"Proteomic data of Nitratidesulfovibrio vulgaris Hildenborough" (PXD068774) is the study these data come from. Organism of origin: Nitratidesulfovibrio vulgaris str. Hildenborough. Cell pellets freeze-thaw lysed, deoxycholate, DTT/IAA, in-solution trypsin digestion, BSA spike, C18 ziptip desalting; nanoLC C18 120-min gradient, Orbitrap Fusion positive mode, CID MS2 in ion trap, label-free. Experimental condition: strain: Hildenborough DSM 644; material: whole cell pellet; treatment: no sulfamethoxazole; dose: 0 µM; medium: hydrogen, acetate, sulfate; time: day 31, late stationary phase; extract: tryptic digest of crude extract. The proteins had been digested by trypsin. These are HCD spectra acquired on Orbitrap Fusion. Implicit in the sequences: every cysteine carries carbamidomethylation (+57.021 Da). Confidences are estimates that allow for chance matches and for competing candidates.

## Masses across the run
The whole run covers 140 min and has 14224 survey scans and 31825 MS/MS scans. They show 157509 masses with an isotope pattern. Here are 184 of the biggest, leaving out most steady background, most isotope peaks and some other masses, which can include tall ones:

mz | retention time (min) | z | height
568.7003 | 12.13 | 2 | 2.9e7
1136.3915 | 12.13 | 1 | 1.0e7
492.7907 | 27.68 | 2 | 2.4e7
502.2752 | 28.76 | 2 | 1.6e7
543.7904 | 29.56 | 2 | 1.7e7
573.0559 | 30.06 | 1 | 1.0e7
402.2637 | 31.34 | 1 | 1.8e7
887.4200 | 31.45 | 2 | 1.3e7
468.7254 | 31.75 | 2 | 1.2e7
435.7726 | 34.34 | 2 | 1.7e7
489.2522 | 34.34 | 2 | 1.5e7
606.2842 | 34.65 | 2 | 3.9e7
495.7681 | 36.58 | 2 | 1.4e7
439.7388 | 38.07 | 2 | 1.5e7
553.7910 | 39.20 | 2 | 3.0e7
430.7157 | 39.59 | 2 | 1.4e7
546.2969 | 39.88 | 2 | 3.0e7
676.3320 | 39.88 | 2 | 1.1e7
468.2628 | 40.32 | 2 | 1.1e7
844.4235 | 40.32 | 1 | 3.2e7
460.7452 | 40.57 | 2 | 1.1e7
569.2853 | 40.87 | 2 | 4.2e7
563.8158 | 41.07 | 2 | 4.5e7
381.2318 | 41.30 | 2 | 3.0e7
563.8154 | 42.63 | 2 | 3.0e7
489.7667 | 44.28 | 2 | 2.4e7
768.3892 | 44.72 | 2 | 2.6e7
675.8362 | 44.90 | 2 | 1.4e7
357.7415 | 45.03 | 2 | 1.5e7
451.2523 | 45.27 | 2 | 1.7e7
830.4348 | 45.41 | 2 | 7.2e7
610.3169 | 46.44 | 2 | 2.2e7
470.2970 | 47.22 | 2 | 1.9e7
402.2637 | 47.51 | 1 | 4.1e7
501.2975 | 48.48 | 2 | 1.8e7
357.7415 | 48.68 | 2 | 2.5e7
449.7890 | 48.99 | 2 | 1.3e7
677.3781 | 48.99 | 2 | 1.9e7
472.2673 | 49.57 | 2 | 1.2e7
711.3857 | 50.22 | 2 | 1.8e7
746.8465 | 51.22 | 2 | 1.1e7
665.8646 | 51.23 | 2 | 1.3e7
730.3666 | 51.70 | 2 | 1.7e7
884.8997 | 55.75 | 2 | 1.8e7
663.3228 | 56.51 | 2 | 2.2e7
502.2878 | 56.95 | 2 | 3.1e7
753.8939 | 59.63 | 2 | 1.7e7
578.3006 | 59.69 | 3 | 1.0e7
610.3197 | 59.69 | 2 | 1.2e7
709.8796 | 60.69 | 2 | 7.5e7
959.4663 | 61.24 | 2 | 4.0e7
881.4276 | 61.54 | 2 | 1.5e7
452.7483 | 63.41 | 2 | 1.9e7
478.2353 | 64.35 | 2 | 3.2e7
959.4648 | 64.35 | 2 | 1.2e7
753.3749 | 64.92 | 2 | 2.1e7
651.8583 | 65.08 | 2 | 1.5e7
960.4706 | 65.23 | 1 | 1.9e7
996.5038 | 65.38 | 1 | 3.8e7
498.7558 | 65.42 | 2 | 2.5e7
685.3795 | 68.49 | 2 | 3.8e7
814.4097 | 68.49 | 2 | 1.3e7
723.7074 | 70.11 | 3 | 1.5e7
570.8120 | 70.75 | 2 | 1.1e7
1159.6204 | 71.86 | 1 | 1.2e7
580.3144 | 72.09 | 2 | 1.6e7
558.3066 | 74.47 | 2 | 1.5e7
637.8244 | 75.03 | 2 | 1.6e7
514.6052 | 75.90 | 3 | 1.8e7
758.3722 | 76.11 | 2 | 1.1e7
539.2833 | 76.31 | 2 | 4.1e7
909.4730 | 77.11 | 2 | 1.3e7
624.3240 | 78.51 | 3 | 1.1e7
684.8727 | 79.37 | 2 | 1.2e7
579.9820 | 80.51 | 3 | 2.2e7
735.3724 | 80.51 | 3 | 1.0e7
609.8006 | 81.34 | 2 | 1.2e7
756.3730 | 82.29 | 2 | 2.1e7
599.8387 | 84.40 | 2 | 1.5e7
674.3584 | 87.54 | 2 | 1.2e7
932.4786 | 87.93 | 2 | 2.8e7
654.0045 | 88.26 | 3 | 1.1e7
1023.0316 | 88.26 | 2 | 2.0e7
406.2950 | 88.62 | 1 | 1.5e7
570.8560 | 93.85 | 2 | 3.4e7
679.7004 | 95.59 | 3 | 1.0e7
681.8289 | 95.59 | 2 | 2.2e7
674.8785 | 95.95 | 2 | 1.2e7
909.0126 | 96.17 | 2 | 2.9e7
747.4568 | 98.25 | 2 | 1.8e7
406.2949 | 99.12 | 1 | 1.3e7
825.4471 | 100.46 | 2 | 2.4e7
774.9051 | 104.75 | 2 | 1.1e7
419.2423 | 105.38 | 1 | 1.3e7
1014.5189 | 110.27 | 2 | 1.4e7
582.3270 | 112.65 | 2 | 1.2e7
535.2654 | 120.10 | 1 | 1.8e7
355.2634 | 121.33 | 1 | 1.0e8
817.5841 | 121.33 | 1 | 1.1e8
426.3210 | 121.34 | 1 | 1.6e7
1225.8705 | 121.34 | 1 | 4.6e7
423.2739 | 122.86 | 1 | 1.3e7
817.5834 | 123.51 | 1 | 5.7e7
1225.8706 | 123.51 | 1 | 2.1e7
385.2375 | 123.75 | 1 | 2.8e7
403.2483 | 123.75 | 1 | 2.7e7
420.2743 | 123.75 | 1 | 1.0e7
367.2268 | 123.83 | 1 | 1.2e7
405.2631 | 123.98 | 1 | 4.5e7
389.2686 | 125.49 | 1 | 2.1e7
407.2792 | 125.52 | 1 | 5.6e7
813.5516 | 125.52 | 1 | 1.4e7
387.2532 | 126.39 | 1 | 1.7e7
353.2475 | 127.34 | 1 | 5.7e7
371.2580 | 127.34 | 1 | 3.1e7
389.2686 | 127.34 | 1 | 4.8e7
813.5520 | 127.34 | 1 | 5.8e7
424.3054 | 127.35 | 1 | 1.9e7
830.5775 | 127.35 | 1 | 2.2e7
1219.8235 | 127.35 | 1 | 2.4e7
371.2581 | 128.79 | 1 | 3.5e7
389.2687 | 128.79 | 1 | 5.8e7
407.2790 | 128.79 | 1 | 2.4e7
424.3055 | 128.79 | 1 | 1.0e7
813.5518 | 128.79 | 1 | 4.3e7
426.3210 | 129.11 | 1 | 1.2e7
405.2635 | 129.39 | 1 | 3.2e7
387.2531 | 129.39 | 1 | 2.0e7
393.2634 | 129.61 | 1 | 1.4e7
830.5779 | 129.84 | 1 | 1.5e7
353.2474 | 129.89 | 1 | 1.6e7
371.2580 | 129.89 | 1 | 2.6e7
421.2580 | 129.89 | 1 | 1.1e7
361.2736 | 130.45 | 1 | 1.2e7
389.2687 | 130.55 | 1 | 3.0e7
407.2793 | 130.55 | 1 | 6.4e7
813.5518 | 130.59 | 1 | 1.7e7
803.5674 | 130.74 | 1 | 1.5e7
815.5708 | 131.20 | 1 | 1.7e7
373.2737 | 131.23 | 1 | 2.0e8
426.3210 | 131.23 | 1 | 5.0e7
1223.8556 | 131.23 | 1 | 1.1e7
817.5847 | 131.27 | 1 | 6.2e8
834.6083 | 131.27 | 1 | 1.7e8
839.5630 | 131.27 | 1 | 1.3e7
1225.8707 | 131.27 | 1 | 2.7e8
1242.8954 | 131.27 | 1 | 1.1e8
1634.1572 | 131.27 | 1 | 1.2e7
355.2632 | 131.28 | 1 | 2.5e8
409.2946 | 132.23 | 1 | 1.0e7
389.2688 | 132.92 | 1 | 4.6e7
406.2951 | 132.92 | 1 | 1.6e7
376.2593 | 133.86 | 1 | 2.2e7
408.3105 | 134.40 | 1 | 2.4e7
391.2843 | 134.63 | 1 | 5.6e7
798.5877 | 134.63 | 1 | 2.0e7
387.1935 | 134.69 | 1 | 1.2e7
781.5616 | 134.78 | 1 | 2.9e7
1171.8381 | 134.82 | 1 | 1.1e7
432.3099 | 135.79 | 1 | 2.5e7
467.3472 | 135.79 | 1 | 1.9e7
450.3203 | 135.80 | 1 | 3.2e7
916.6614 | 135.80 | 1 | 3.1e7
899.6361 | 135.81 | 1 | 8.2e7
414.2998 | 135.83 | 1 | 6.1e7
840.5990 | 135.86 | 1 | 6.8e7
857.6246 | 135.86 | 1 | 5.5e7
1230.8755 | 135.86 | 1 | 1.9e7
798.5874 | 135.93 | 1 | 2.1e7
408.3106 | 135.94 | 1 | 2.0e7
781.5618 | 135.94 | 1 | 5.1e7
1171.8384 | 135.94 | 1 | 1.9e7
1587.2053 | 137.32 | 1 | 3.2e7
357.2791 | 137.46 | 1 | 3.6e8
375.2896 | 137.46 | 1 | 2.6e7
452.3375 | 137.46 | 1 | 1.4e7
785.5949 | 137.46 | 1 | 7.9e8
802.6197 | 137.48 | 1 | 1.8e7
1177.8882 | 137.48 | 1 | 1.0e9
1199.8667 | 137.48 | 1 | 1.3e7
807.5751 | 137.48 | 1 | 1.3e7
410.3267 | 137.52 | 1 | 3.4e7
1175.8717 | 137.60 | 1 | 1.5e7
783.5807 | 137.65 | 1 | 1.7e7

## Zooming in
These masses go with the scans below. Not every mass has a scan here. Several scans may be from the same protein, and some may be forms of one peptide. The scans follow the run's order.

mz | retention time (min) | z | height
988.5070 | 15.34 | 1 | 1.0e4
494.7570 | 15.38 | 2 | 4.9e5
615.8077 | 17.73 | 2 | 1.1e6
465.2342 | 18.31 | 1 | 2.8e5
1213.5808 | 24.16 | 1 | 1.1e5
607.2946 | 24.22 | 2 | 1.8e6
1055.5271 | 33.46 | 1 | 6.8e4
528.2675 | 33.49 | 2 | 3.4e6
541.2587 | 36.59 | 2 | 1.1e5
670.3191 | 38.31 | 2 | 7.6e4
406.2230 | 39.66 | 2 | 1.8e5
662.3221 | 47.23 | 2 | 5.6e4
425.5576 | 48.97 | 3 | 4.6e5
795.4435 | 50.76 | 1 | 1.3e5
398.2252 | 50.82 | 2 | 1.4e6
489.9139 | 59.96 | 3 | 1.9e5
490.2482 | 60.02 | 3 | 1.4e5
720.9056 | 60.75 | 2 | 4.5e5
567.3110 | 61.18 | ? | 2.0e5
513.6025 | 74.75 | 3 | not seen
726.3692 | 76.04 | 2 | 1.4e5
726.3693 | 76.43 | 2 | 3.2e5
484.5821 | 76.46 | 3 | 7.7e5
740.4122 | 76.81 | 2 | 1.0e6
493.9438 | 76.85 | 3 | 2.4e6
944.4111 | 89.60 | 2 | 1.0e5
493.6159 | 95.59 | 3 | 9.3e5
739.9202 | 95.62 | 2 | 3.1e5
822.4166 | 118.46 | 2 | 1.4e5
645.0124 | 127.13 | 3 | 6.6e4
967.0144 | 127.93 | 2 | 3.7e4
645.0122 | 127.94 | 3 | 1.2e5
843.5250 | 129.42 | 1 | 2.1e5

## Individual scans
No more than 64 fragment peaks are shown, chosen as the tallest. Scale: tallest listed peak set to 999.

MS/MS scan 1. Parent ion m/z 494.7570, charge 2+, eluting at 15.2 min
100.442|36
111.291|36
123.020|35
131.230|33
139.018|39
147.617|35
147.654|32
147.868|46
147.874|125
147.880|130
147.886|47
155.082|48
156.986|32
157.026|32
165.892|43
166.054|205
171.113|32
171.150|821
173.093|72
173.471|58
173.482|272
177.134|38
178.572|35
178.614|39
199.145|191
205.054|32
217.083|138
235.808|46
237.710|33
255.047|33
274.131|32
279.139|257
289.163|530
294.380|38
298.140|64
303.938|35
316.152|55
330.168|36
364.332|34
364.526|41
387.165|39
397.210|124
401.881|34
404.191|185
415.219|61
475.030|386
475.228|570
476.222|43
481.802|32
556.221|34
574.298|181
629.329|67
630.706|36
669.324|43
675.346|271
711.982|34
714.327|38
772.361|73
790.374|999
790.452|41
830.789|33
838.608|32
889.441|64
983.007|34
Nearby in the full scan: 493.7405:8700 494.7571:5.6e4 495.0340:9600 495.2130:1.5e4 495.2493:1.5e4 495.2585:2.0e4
Sequence: VVDTVAN(deam)GGR
Chance of being right: 0.99
Alternative assignments: none found
Identified fragments: 171.113 [int VA], 171.150 [a2], 199.145 [b2], 217.083 [int DT], 279.139 [y6-NH3²⁺], 289.163 [y3], 298.140 [int VDT-H2O], 316.152 [int VDT], 387.165 [y4-NH3], 397.210 [b4-H2O], 404.191 [y4], 415.219 [b4], 475.228 [y5], 574.298 [y6], 675.346 [y7], 772.361 [y8-H2O], 790.374 [y8], 889.441 [y9]

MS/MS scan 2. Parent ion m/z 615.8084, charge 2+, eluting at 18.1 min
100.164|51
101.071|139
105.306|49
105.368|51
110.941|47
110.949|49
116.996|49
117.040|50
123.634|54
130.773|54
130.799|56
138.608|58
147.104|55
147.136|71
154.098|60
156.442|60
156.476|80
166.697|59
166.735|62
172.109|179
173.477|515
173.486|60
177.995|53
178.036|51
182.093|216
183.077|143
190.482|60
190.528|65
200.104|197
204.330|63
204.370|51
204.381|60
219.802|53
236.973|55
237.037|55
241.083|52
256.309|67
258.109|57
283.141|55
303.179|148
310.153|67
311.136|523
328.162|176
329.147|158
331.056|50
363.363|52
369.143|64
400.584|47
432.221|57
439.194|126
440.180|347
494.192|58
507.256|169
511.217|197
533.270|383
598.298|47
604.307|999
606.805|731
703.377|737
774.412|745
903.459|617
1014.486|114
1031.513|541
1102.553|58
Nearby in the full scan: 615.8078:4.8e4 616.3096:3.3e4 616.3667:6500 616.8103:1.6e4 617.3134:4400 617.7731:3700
Sequence: QAQEAVATEAGR
Chance of being right: 0.99
Alternative assignments: none found
Identified fragments: 101.071 [a1], 172.109 [a2], 182.093 [b2-H2O], 183.077 [b2-NH3], 200.104 [b2], 258.109 [int QE], 303.179 [y3], 310.153 [b3-H2O], 311.136 [b3-NH3], 328.162 [b3], 329.147 [int AQE], 432.221 [y4], 439.194 [b4-H2O], 440.180 [b4-NH3], 507.256 [y10-H2O²⁺], 511.217 [b5-NH3], 533.270 [y5], 604.307 [y6], 606.805 [precursor-H2O²⁺], 703.377 [y7], 774.412 [y8], 903.459 [y9], 1014.486 [y10-NH3], 1031.513 [y10], 1102.553 [y11]

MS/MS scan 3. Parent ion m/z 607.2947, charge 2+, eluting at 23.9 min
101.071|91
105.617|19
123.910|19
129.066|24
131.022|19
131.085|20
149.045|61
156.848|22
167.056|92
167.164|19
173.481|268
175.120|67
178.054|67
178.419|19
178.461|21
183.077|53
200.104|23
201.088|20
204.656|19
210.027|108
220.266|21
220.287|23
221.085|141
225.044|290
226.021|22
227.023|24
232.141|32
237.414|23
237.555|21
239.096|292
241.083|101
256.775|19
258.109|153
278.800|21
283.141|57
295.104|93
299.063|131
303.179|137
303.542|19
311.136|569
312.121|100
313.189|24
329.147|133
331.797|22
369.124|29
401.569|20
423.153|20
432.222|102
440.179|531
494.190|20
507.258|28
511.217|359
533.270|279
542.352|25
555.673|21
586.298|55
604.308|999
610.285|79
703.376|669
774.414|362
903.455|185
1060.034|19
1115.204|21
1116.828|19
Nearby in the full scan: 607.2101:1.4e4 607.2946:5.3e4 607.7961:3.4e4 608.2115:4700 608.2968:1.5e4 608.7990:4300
Against scan 2, this peptide measures about 17.03 Da lighter. Recurring here: that scan's y3, y4, y5, y6, y7, y8 and y9. Moved by the same mass: scan 2's b2 to 183.077, b3 to 311.136.
Sequence: (pyro)-QAQEAVATEAGR
Chance of being right: 0.99
Alternative assignments: none found
Identified fragments: 101.071 [Q immonium], 129.066 [int AG], 175.120 [y1], 183.077 [b2], 200.104 [int AQ], 201.088 [int EA], 232.141 [y2], 258.109 [int QE], 283.141 [a3], 303.179 [y3], 311.136 [b3], 329.147 [int AQE], 423.153 [b4-NH3], 432.222 [y4], 440.179 [b4], 494.190 [b5-NH3], 507.258 [y10-H2O²⁺], 511.217 [b5], 533.270 [y5], 586.298 [y6-H2O], 604.308 [y6], 610.285 [b6], 703.376 [y7], 774.414 [y8], 903.455 [y9]

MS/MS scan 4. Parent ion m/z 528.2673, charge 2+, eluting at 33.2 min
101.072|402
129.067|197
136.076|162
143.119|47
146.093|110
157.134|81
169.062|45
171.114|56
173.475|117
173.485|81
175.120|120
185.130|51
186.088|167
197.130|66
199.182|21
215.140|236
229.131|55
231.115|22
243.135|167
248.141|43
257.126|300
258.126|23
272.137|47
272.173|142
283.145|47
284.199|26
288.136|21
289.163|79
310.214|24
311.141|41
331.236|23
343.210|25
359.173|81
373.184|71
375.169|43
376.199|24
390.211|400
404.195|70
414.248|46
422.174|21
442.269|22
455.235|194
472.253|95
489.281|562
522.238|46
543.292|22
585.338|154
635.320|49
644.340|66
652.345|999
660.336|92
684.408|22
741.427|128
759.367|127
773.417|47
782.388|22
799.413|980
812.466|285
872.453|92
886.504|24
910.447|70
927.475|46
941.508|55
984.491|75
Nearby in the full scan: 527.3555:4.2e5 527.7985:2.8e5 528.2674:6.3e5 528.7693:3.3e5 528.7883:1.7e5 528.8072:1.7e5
Sequence: AGQFYVTNR
Chance of being right: 0.99
Alternative assignments: none found
Identified fragments: 101.072 [a2], 129.067 [b2], 136.076 [Y immonium], 175.120 [y1], 186.088 [int GQ], 229.131 [a3], 257.126 [b3], 272.137 [y2-NH3], 283.145 [int FY-CO], 289.163 [y2], 311.141 [int FY], 373.184 [y3-NH3], 376.199 [a4], 390.211 [y3], 404.195 [b4], 455.235 [y7-H2O²⁺], 472.253 [y4-NH3], 489.281 [y4], 635.320 [y5-NH3], 652.345 [y5], 782.388 [y6-NH3], 799.413 [y6], 910.447 [y7-NH3], 927.475 [y7], 984.491 [y8]

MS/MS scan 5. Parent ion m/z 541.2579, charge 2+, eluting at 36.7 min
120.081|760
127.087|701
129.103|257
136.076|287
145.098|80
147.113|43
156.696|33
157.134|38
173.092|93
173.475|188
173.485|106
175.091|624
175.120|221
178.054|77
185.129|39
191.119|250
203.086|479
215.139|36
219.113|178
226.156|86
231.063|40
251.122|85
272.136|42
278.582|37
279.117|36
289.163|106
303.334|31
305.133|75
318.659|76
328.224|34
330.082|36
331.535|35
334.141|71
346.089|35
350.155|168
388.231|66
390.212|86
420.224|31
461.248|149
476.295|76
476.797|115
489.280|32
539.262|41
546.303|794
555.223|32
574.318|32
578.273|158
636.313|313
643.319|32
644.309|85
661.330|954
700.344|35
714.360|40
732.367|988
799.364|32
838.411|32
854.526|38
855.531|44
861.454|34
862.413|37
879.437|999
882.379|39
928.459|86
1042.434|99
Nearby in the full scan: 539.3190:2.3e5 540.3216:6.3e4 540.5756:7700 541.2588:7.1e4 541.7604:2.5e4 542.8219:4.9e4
Sequence: AMFADGTVNR
Chance of being right: 0.99
Alternative assignments: none found
Identified fragments: 120.081 [F immonium], 175.091 [a2], 175.120 [y1], 191.119 [int FA-CO], 203.086 [b2], 219.113 [int FA], 251.122 [int MF-CO], 272.136 [y2-NH3], 279.117 [int MF], 289.163 [y2], 334.141 [int FAD], 350.155 [b3], 388.231 [y3], 489.280 [y4], 546.303 [y5], 643.319 [y6-H2O], 644.309 [y6-NH3], 661.330 [y6], 714.360 [y7-H2O], 732.367 [y7], 862.413 [y8-NH3], 879.437 [y8]

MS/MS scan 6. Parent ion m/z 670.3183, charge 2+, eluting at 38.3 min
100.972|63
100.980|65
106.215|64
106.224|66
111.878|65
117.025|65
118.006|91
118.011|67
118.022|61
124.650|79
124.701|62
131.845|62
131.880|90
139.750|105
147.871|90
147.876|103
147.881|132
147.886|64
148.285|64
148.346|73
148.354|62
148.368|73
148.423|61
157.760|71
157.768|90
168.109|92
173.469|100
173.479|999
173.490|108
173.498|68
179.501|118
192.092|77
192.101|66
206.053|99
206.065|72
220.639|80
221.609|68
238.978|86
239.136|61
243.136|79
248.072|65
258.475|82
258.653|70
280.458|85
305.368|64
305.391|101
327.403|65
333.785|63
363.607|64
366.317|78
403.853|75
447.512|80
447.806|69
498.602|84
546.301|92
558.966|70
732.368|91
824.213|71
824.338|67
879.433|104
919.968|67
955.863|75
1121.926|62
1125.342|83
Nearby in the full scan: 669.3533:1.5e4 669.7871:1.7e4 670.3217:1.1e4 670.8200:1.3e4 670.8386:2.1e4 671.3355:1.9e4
Relative to scan 5, the neutral mass is about 258.12 Da heavier. The peaks in common include scan 5's y5, y7 and y8.
Sequence: LEAM(ox)FADGTVNR
Chance of being right: 0.90
Alternative assignments: none found
Identified fragments: 243.136 [b2], 546.301 [y5], 732.368 [y7], 879.433 [y8]

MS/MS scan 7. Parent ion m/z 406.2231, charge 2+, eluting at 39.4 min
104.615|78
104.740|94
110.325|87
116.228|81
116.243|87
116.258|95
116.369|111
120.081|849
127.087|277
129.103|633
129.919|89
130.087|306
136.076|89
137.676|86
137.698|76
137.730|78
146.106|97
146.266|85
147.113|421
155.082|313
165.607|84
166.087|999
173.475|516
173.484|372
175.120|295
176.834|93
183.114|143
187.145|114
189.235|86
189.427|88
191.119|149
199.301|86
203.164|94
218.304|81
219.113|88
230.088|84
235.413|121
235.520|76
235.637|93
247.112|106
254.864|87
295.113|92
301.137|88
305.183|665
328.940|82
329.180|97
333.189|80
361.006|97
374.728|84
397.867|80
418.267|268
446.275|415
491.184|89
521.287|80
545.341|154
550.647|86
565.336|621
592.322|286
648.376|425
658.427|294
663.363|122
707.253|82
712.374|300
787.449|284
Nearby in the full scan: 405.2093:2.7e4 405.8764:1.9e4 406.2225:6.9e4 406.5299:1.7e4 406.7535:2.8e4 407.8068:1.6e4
Sequence: VM(ox)FIGTK
Chance of being right: 0.99
Alternative assignments: none found
Identified fragments: 120.081 [F immonium], 129.103 [y1-H2O], 130.087 [y1-NH3], 147.113 [y1], 183.114 [b2-CH4SO], 247.112 [b2], 305.183 [y3], 418.267 [y4], 565.336 [y5], 648.376 [y6-CH4SO], 712.374 [y6]

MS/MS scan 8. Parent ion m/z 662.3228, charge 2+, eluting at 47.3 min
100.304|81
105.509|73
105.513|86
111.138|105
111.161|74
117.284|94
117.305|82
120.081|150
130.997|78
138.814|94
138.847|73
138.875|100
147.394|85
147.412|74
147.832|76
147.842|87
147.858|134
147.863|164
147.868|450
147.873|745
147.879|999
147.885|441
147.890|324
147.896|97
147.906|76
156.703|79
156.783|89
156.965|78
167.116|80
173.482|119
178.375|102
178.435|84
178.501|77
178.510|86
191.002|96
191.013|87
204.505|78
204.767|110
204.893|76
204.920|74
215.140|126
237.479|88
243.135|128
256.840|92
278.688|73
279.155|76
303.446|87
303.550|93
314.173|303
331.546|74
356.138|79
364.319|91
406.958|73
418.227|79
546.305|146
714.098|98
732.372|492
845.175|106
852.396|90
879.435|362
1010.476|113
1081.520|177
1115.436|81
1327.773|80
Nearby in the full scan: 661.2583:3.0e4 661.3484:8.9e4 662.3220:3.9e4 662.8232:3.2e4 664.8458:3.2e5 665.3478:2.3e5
Compared with scan 6, the neutral mass is about 15.99 Da lighter. The peaks in common include scan 6's b2, y5, y7 and y8.
Sequence: LEAMFADGTVNR
Chance of being right: 0.90
Alternative assignments: none found
Identified fragments: 120.081 [F immonium], 215.140 [a2], 243.135 [b2], 314.173 [b3], 546.305 [y5], 732.372 [y7], 879.435 [y8], 1010.476 [y9], 1081.520 [y10]

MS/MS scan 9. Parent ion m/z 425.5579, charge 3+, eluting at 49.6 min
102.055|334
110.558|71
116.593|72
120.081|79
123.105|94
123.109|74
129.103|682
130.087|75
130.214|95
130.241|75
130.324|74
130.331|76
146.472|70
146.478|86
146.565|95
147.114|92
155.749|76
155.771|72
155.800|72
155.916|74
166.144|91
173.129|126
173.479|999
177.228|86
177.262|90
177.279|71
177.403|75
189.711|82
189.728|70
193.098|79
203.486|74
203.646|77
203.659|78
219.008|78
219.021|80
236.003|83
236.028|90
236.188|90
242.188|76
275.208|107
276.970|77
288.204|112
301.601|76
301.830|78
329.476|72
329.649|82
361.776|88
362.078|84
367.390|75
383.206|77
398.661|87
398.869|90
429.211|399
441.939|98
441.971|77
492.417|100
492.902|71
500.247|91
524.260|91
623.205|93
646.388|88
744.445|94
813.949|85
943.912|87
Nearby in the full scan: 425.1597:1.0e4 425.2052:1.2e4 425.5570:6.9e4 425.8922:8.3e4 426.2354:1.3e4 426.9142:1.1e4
Sequence: KGQDAEEELKK
Chance of being right: 0.90
Alternative assignments: none found
Identified fragments: 102.055 [E immonium], 129.103 [y1-H2O], 130.087 [y1-NH3], 147.114 [y1], 275.208 [y2], 429.211 [b4], 500.247 [b5], 646.388 [y5]

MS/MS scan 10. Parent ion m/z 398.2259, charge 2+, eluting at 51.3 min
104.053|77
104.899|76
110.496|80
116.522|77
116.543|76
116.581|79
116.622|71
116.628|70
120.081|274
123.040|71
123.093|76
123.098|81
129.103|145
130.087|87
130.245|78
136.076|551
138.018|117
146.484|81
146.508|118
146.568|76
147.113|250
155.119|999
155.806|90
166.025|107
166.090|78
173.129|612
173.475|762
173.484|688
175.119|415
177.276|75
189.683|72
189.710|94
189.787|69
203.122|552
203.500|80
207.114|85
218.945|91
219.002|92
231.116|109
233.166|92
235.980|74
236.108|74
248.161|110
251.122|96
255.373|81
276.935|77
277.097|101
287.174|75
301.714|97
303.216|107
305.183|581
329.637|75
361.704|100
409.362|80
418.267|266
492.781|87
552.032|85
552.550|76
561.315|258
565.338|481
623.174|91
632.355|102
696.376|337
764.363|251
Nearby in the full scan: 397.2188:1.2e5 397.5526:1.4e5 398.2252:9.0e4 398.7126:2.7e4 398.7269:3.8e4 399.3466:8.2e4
Relative to scan 7, the neutral mass is about 15.99 Da lighter. Shared peaks include scan 7's y1, y3, y4 and y5. Moved by the same mass: scan 7's b2 to 231.116, y6 to 696.376.
Sequence: VMFIGTK
Chance of being right: 0.99
Alternative assignments: none found
Identified fragments: 104.053 [M immonium], 120.081 [F immonium], 129.103 [y1-H2O], 130.087 [y1-NH3], 147.113 [y1], 203.122 [a2], 231.116 [b2], 248.161 [y2], 287.174 [y3-H2O], 305.183 [y3], 418.267 [y4], 565.338 [y5], 696.376 [y6]

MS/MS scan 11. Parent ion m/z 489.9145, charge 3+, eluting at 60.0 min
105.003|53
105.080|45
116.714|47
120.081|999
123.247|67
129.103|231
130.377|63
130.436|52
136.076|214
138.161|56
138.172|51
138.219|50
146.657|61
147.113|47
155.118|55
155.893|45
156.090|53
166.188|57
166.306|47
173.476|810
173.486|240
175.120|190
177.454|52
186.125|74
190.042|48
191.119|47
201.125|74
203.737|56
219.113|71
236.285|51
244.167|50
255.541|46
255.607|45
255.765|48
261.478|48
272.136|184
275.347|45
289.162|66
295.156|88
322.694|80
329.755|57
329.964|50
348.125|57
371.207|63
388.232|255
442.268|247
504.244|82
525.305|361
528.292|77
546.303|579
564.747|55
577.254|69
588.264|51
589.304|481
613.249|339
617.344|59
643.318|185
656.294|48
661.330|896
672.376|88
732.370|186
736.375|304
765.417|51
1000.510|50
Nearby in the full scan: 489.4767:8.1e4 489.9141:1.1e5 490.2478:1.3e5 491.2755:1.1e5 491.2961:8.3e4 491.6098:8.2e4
Against scan 5, the neutral mass is about 386.22 Da heavier. Recurring here: scan 5's y1, y2, y3, y5, y6 and y7. Shifted by that mass: that scan's b2 to 589.304 (b5 here), b3 to 736.375 (b6 here).
Sequence: KLEAM(ox)FADGTVNR
Chance of being right: 0.99
Alternative assignments: none found
Identified fragments: 120.081 [F immonium], 175.120 [y1], 191.119 [int FA-CO], 201.125 [int TV], 219.113 [int FA], 272.136 [y2-NH3], 289.162 [y2], 295.156 [b5²⁺], 348.125 [int EAM(ox)], 371.207 [y3-NH3], 388.232 [y3], 442.268 [b4], 525.305 [b5-CH4SO], 528.292 [y5-H2O], 546.303 [y5], 589.304 [b5], 643.318 [y6-H2O], 661.330 [y6], 672.376 [b6-CH4SO], 732.370 [y7], 736.375 [b6]

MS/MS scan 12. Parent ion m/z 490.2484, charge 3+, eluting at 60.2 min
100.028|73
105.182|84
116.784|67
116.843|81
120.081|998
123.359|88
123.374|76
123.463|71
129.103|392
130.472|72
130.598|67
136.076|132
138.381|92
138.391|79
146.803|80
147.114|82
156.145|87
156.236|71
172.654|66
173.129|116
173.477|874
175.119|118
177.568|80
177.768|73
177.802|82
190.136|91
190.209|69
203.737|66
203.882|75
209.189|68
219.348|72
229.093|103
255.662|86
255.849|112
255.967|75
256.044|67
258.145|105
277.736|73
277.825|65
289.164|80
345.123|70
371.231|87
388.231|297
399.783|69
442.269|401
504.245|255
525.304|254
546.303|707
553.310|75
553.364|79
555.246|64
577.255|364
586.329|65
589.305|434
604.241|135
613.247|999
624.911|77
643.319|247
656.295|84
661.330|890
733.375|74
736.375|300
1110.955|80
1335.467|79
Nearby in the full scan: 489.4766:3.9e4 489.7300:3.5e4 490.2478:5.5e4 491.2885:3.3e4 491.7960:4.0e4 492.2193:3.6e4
Sequence: KLEAM(ox)FADGTVNR picked at isotope +1
Chance of being right: 0.99
Alternative assignments: none found
Identified fragments: 120.081 [F immonium], 175.119 [y1], 258.145 [int GTV], 289.164 [y2], 371.231 [b3], 388.231 [y3], 442.269 [b4], 525.304 [b5-CH4SO], 546.303 [y5], 589.305 [b5], 643.319 [y6-H2O], 661.330 [y6], 736.375 [b6]

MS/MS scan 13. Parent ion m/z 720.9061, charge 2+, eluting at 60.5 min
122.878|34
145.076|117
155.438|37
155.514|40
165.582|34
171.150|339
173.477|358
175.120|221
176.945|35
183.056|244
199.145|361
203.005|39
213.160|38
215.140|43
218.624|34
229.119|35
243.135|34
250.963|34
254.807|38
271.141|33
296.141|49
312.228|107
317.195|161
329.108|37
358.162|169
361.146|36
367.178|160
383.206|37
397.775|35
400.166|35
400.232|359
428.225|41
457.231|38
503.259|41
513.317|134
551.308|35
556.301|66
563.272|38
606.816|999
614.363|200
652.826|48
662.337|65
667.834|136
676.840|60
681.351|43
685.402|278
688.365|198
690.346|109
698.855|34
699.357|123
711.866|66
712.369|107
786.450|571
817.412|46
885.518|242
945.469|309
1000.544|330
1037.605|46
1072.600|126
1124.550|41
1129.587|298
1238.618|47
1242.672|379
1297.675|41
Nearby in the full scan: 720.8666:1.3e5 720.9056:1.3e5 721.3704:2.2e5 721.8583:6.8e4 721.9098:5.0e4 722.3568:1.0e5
Sequence: VVLEDVTATLPAGR
Chance of being right: 0.99
Alternative assignments: none found
Identified fragments: 171.150 [a2], 175.120 [y1], 199.145 [b2], 213.160 [int VL], 215.140 [int TL], 243.135 [int LE], 312.228 [b3], 358.162 [int LED], 383.206 [y4-NH3], 400.232 [y4], 457.231 [int VLED], 513.317 [y5], 556.301 [b5], 614.363 [y6], 685.402 [y7], 786.450 [y8], 885.518 [y9], 1000.544 [y10], 1129.587 [y11], 1242.672 [y12]

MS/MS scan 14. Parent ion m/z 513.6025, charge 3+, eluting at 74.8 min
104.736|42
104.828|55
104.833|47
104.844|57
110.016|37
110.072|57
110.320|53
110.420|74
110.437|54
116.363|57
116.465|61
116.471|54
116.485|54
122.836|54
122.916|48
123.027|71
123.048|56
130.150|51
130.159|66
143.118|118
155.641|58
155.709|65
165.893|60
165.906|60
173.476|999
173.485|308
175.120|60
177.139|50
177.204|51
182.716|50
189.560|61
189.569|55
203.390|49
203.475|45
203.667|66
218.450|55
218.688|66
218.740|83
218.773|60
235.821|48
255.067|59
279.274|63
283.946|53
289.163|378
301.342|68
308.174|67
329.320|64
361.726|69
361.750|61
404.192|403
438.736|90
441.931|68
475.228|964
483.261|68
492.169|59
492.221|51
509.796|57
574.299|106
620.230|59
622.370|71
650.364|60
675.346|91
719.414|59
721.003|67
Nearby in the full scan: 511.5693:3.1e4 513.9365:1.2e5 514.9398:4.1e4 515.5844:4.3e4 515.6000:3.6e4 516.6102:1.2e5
Against scan 1, this peptide measures about 550.29 Da heavier. The peaks in common include scan 1's y3, y4, y5, y6 and y7.
Sequence: VAHDKVVDTVAN(deam)GGR
Chance of being right: 0.99
Alternative assignments: none found
Identified fragments: 110.072 [H immonium], 143.118 [a2], 175.120 [y1], 289.163 [y3], 308.174 [b3], 404.192 [y4], 475.228 [y5], 483.261 [b9²⁺], 574.299 [y6], 622.370 [a6], 650.364 [b6], 675.346 [y7]

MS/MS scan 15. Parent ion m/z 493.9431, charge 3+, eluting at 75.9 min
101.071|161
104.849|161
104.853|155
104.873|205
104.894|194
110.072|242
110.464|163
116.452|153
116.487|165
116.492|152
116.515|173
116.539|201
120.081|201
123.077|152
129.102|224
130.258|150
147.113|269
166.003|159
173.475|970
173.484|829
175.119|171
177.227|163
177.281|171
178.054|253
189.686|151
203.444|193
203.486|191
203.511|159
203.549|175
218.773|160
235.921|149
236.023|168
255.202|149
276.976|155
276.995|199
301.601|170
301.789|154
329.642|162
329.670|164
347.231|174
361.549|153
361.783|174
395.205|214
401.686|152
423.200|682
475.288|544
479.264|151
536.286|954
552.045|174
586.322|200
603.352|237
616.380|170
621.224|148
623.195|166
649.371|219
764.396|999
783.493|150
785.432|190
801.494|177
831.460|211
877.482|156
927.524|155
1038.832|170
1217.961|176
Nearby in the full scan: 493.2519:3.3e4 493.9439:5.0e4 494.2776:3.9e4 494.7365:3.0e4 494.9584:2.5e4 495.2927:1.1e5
Sequence: N(deam)GIHIIDLQQTVK
Chance of being right: 0.95
Alternative assignments: none found
Identified fragments: 101.071 [Q immonium], 110.072 [H immonium], 129.102 [y1-H2O], 147.113 [y1], 347.231 [y3], 395.205 [a4], 423.200 [b4], 475.288 [y4], 479.264 [int HIID], 536.286 [b5], 586.322 [y5-NH3], 603.352 [y5], 649.371 [b6], 764.396 [b7], 831.460 [y7], 877.482 [b8], 927.524 [y8-NH3]

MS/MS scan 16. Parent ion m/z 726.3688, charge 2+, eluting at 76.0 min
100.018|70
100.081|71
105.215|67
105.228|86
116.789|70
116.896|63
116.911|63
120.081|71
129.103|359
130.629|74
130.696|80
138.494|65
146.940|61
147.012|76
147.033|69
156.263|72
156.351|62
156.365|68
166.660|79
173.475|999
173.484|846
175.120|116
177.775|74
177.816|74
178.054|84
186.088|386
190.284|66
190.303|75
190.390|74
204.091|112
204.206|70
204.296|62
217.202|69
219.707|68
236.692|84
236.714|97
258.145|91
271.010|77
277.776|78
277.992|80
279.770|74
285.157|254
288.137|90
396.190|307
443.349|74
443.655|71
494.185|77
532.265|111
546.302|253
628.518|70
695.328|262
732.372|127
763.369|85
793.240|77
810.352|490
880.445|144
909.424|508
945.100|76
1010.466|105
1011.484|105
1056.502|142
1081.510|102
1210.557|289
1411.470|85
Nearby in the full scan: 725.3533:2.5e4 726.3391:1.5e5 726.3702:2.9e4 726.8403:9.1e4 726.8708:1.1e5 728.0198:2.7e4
Relative to scan 11, the neutral mass is about 16.00 Da lighter. Recurring here: that scan's y1, y5 and y7.
Sequence: KLEAMFADGTVNR
Chance of being right: 0.90
Alternative assignments: none found
Identified fragments: 120.081 [F immonium], 175.120 [y1], 546.302 [y5], 732.372 [y7], 1010.466 [y9], 1081.510 [y10], 1210.557 [y11]

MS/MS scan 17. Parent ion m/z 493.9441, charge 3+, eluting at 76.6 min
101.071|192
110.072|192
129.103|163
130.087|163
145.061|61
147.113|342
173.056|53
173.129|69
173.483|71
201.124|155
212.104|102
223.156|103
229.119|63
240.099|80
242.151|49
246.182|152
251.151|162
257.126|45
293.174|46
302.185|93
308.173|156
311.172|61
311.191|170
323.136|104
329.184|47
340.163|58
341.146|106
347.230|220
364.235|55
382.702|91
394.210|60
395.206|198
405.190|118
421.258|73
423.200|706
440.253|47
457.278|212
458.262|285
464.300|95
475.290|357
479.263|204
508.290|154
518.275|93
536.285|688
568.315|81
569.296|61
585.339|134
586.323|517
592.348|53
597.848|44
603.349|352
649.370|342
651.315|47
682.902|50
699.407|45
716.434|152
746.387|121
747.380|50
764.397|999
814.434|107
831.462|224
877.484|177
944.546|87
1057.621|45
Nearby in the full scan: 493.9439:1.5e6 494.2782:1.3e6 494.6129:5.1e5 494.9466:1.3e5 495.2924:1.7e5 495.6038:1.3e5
Same precursor as scan 15. Recurring here: that scan's b6, b7, b8, y1, y3, y4, y5 and y7.
Sequence: N(deam)GIHIIDLQQTVK
Chance of being right: 0.99
Alternative assignments: none found
Identified fragments: 101.071 [Q immonium], 110.072 [H immonium], 129.103 [y1-H2O], 130.087 [y1-NH3], 145.061 [a2], 147.113 [y1], 173.056 [b2], 173.129 [int TV-CO], 201.124 [int TV], 212.104 [b4²⁺], 223.156 [int IH-CO], 229.119 [int ID], 242.151 [int LQ], 246.182 [y2], 251.151 [int IH], 257.126 [int QQ], 293.174 [y5-H2O²⁺], 308.173 [int GIH], 311.172 [int QTV-H2O], 329.184 [int QTV], 347.230 [y3], 364.235 [int IHI], 382.702 [b7²⁺], 395.206 [a4], 405.190 [b4-H2O], 421.258 [int GIHI], 423.200 [b4], 457.278 [y4-H2O], 458.262 [y4-NH3], 475.290 [y4], 479.263 [int HIID], 508.290 [a5], 518.275 [b5-H2O], 536.285 [b5], 585.339 [y5-H2O], 586.323 [y5-NH3], 597.848 [y10²⁺], 603.349 [y5], 649.370 [b6], 682.902 [y12²⁺], 699.407 [y6-NH3], 716.434 [y6], 746.387 [b7-H2O], 764.397 [b7], 814.434 [y7-NH3], 831.462 [y7], 877.484 [b8], 944.546 [y8], 1057.621 [y9]

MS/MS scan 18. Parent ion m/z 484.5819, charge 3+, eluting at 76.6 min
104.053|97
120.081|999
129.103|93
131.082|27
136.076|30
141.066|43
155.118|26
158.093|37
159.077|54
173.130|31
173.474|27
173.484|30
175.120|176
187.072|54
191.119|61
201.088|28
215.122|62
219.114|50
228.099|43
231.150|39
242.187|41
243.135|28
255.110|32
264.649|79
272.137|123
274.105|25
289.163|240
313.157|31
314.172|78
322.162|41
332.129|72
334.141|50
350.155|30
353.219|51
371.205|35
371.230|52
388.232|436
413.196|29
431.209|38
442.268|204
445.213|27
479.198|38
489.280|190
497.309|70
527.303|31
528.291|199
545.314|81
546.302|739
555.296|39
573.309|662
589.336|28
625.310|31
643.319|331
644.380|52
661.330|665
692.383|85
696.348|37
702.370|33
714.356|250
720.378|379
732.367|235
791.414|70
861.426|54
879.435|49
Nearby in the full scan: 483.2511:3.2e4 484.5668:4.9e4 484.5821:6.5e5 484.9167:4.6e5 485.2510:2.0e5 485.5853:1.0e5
The same neutral mass as scan 16, in a different charge state. The peaks in common include scan 16's y1, y5 and y7.
Sequence: KLEAMFADGTVNR
Chance of being right: 0.99
Alternative assignments: none found
Identified fragments: 104.053 [M immonium], 120.081 [F immonium], 131.082 [int GT-CO], 141.066 [int GT-H2O], 158.093 [y1-NH3], 159.077 [int GT], 175.120 [y1], 187.072 [int AD], 191.119 [int FA-CO], 201.088 [int EA], 219.114 [int FA], 242.187 [b2], 243.135 [int LE], 264.649 [y5-H2O²⁺], 272.137 [y2-NH3], 274.105 [int DGT], 289.163 [y2], 314.172 [int LEA], 322.162 [y6-H2O²⁺], 332.129 [int EAM], 334.141 [int FAD], 350.155 [int AMF], 353.219 [b3-H2O], 371.205 [y3-NH3], 371.230 [b3], 388.232 [y3], 442.268 [b4], 445.213 [b8-NH3²⁺], 479.198 [int EAMF], 489.280 [y4], 528.291 [y5-H2O], 545.314 [a5], 546.302 [y5], 555.296 [b5-H2O], 573.309 [b5], 643.319 [y6-H2O], 661.330 [y6], 692.383 [a6], 702.370 [b6-H2O], 714.356 [y7-H2O], 720.378 [b6], 732.367 [y7], 791.414 [b7], 861.426 [y8-H2O], 879.435 [y8]

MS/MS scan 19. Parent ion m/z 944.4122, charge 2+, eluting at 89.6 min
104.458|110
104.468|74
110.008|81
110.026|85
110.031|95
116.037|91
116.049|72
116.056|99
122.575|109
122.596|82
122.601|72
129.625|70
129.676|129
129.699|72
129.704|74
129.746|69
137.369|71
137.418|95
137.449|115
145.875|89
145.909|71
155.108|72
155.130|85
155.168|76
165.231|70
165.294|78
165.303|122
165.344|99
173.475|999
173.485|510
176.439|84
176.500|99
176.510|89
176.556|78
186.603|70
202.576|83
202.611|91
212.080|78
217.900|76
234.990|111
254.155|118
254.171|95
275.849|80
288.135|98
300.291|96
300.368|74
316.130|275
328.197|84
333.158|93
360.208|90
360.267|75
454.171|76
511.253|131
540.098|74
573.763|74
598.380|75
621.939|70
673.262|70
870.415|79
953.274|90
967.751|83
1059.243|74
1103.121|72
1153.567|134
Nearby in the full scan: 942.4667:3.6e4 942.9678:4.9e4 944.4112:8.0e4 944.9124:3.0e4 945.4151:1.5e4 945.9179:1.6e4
Sequence: unidentified

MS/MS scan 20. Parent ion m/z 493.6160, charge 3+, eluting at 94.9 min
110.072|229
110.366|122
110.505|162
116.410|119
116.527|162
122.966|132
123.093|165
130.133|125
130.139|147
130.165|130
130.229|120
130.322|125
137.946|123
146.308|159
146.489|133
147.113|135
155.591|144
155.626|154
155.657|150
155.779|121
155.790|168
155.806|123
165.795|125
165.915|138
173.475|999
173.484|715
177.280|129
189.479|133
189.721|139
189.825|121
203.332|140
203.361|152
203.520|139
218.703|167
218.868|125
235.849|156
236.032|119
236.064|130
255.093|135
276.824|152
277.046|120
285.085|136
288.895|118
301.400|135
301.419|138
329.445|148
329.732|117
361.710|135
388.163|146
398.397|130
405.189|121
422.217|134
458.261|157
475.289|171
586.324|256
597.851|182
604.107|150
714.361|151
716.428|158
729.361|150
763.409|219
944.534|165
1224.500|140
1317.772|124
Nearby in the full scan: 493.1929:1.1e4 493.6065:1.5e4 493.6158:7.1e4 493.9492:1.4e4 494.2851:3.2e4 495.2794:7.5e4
Against scan 15, the neutral mass is about 0.98 Da lighter. Shared peaks include scan 15's y1 and y4. Shifted by that mass: scan 15's b4 to 422.217, b7 to 763.409.
Sequence: NGIHIIDLQQTVK
Chance of being right: 0.99
Alternative assignments: none found
Identified fragments: 110.072 [H immonium], 147.113 [y1], 405.189 [b4-NH3], 422.217 [b4], 458.261 [y4-NH3], 475.289 [y4], 586.324 [y5-NH3], 597.851 [y10²⁺], 716.428 [y6], 763.409 [b7], 944.534 [y8]

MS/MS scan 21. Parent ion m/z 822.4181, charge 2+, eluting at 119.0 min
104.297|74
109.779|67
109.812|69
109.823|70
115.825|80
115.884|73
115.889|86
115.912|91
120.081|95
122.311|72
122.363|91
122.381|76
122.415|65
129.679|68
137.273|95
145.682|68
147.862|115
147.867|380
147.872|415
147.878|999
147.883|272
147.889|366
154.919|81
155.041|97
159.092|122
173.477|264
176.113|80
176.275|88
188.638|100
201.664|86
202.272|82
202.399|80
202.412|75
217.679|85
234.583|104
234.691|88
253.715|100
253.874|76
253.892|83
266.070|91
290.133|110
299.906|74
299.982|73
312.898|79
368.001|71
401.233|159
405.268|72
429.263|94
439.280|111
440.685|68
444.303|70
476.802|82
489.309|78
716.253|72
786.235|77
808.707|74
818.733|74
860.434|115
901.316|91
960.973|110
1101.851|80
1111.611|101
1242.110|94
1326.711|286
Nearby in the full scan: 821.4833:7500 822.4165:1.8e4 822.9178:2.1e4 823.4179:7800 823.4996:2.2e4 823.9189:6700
Sequence: WMGGTLTNFFTIQK
Chance of being right: 0.60
Alternative assignments: none found
Identified fragments: 120.081 [F immonium], 159.092 [W immonium], 290.133 [a2], 489.309 [y4], 1111.611 [y9], 1326.711 [y12]

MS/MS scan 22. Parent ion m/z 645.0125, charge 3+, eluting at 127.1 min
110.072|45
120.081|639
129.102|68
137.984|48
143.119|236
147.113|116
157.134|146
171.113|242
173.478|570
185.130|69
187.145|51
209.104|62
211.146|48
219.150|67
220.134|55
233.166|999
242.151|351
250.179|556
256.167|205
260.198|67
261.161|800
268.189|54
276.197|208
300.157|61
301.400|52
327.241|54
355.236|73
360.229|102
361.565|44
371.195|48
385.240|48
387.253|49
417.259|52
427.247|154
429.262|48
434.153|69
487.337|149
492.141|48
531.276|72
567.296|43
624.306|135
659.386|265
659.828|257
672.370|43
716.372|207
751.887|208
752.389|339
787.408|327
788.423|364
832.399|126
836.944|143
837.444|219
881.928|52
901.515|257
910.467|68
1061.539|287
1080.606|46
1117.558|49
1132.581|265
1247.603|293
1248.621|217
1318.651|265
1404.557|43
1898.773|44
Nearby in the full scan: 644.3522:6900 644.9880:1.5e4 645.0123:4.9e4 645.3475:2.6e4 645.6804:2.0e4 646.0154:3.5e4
Sequence: LFVAAIADACLEGDALRK
Chance of being right: 0.99
Alternative assignments: none found
Identified fragments: 120.081 [F immonium], 129.102 [y1-H2O], 143.119 [int VA-CO], 147.113 [y1], 157.134 [int AI-CO], 171.113 [int VA], 185.130 [int AI], 233.166 [a2], 242.151 [int VAA], 256.167 [int AAI], 261.161 [b2], 300.157 [int IAD], 355.236 [int VAAI], 360.229 [b3], 371.195 [int AIAD], 487.337 [y4], 531.276 [y9²⁺], 624.306 [y11²⁺], 659.386 [y6], 659.828 [y12²⁺], 716.372 [y13²⁺], 751.887 [y14²⁺], 752.389 [y14²⁺ iso1], 787.408 [y15²⁺], 788.423 [y7], 836.944 [y16²⁺], 837.444 [y16²⁺ iso1], 901.515 [y8], 910.467 [y17²⁺], 1061.539 [y9], 1132.581 [y10], 1247.603 [y11], 1318.651 [y12]

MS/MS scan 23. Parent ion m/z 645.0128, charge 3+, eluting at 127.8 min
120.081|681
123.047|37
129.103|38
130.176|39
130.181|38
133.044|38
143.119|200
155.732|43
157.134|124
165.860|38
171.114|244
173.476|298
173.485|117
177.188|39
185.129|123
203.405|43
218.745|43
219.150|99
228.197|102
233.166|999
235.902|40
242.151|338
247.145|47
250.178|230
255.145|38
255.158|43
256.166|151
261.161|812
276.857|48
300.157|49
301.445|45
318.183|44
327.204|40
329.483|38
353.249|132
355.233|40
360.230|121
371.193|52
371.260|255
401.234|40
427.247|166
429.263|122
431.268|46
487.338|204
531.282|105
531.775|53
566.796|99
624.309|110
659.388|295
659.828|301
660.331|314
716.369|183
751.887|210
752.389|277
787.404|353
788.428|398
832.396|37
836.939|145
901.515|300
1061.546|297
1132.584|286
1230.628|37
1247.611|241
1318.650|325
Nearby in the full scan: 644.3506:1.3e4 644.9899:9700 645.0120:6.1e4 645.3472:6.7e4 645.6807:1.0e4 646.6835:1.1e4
The same precursor as scan 22. Shared peaks include scan 22's y11, y11²⁺, y12, y12²⁺, y13²⁺, y14²⁺, y15²⁺ and y16²⁺.
Sequence: LFVAAIADACLEGDALRK
Chance of being right: 0.99
Alternative assignments: none found
Identified fragments: 120.081 [F immonium], 129.103 [y1-H2O], 133.044 [C(cam) immonium], 143.119 [int VA-CO], 157.134 [int AI-CO], 171.114 [int VA], 185.129 [int AI], 219.150 [int FV-CO], 233.166 [a2], 242.151 [int VAA], 247.145 [int FV], 256.166 [int AAI], 261.161 [b2], 300.157 [int IAD], 318.183 [int FVA], 327.204 [int AAIA], 355.233 [int VAAI], 360.230 [b3], 371.193 [int AIAD], 431.268 [b4], 487.338 [y4], 531.282 [y9²⁺], 566.796 [y10²⁺], 624.309 [y11²⁺], 659.388 [y6], 659.828 [y12²⁺], 660.331 [y12²⁺ iso1], 716.369 [y13²⁺], 751.887 [y14²⁺], 752.389 [y14²⁺ iso1], 787.404 [y15²⁺], 788.428 [y7], 836.939 [y16²⁺], 901.515 [y8], 1061.546 [y9], 1132.584 [y10], 1247.611 [y11], 1318.650 [y12]

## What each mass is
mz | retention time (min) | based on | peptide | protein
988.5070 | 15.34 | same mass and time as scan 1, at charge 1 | VVDTVAN(deam)GGR | rpsB
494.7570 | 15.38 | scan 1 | VVDTVAN(deam)GGR | rpsB
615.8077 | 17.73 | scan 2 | QAQEAVATEAGR | rpsB
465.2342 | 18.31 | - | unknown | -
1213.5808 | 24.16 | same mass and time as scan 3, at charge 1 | (pyro)-QAQEAVATEAGR | rpsB
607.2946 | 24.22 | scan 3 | (pyro)-QAQEAVATEAGR | rpsB
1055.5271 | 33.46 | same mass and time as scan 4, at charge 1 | AGQFYVTNR | rpsB
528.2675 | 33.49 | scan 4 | AGQFYVTNR | rpsB
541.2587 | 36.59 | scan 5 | AMFADGTVNR | rpsB
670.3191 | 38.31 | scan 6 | LEAM(ox)FADGTVNR | rpsB
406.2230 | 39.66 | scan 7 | VM(ox)FIGTK | rpsB
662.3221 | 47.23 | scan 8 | LEAMFADGTVNR | rpsB
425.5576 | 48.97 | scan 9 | KGQDAEEELKK | rpsB
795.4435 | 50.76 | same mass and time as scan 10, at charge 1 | VMFIGTK | rpsB
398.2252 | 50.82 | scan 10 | VMFIGTK | rpsB
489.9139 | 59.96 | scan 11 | KLEAM(ox)FADGTVNR | rpsB
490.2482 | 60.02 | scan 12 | KLEAM(ox)FADGTVNR picked at isotope +1 | rpsB
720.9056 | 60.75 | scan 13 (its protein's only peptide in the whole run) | VVLEDVTATLPAGR | ABC transporter, ATP-binding protein (Q72CN8) (rests on one peptide)
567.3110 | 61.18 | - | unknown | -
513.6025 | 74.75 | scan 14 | VAHDKVVDTVAN(deam)GGR | rpsB
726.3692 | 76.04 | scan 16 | KLEAMFADGTVNR | rpsB
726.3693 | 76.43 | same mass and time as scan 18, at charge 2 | KLEAMFADGTVNR | rpsB
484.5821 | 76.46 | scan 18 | KLEAMFADGTVNR | rpsB
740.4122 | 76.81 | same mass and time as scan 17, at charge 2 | N(deam)GIHIIDLQQTVK | rpsB
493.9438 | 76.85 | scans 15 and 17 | N(deam)GIHIIDLQQTVK | rpsB
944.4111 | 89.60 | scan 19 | unknown | -
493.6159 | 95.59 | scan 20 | NGIHIIDLQQTVK | rpsB
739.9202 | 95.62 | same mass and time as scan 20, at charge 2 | NGIHIIDLQQTVK | rpsB
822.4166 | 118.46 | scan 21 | WMGGTLTNFFTIQK (uncertain) | rpsB, if the peptide is right
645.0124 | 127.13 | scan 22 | LFVAAIADACLEGDALRK | rpsB
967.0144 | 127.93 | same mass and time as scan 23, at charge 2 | LFVAAIADACLEGDALRK | rpsB
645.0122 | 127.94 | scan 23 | LFVAAIADACLEGDALRK | rpsB
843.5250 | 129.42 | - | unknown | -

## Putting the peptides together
- Scans 1, 2, 3, 4, 5, 6, 7, 8, 9, 10, 11, 12, 14, 15, 16, 17, 18, 20, 22 and 23: 11 peptides of Small ribosomal subunit protein uS2 (rpsB, Q72DQ5). These scans cover residues 36-48, 52-73, 75-95, 116-128, 212-229 and 232-242 of its 254 residues. Scan 21 may belong here too.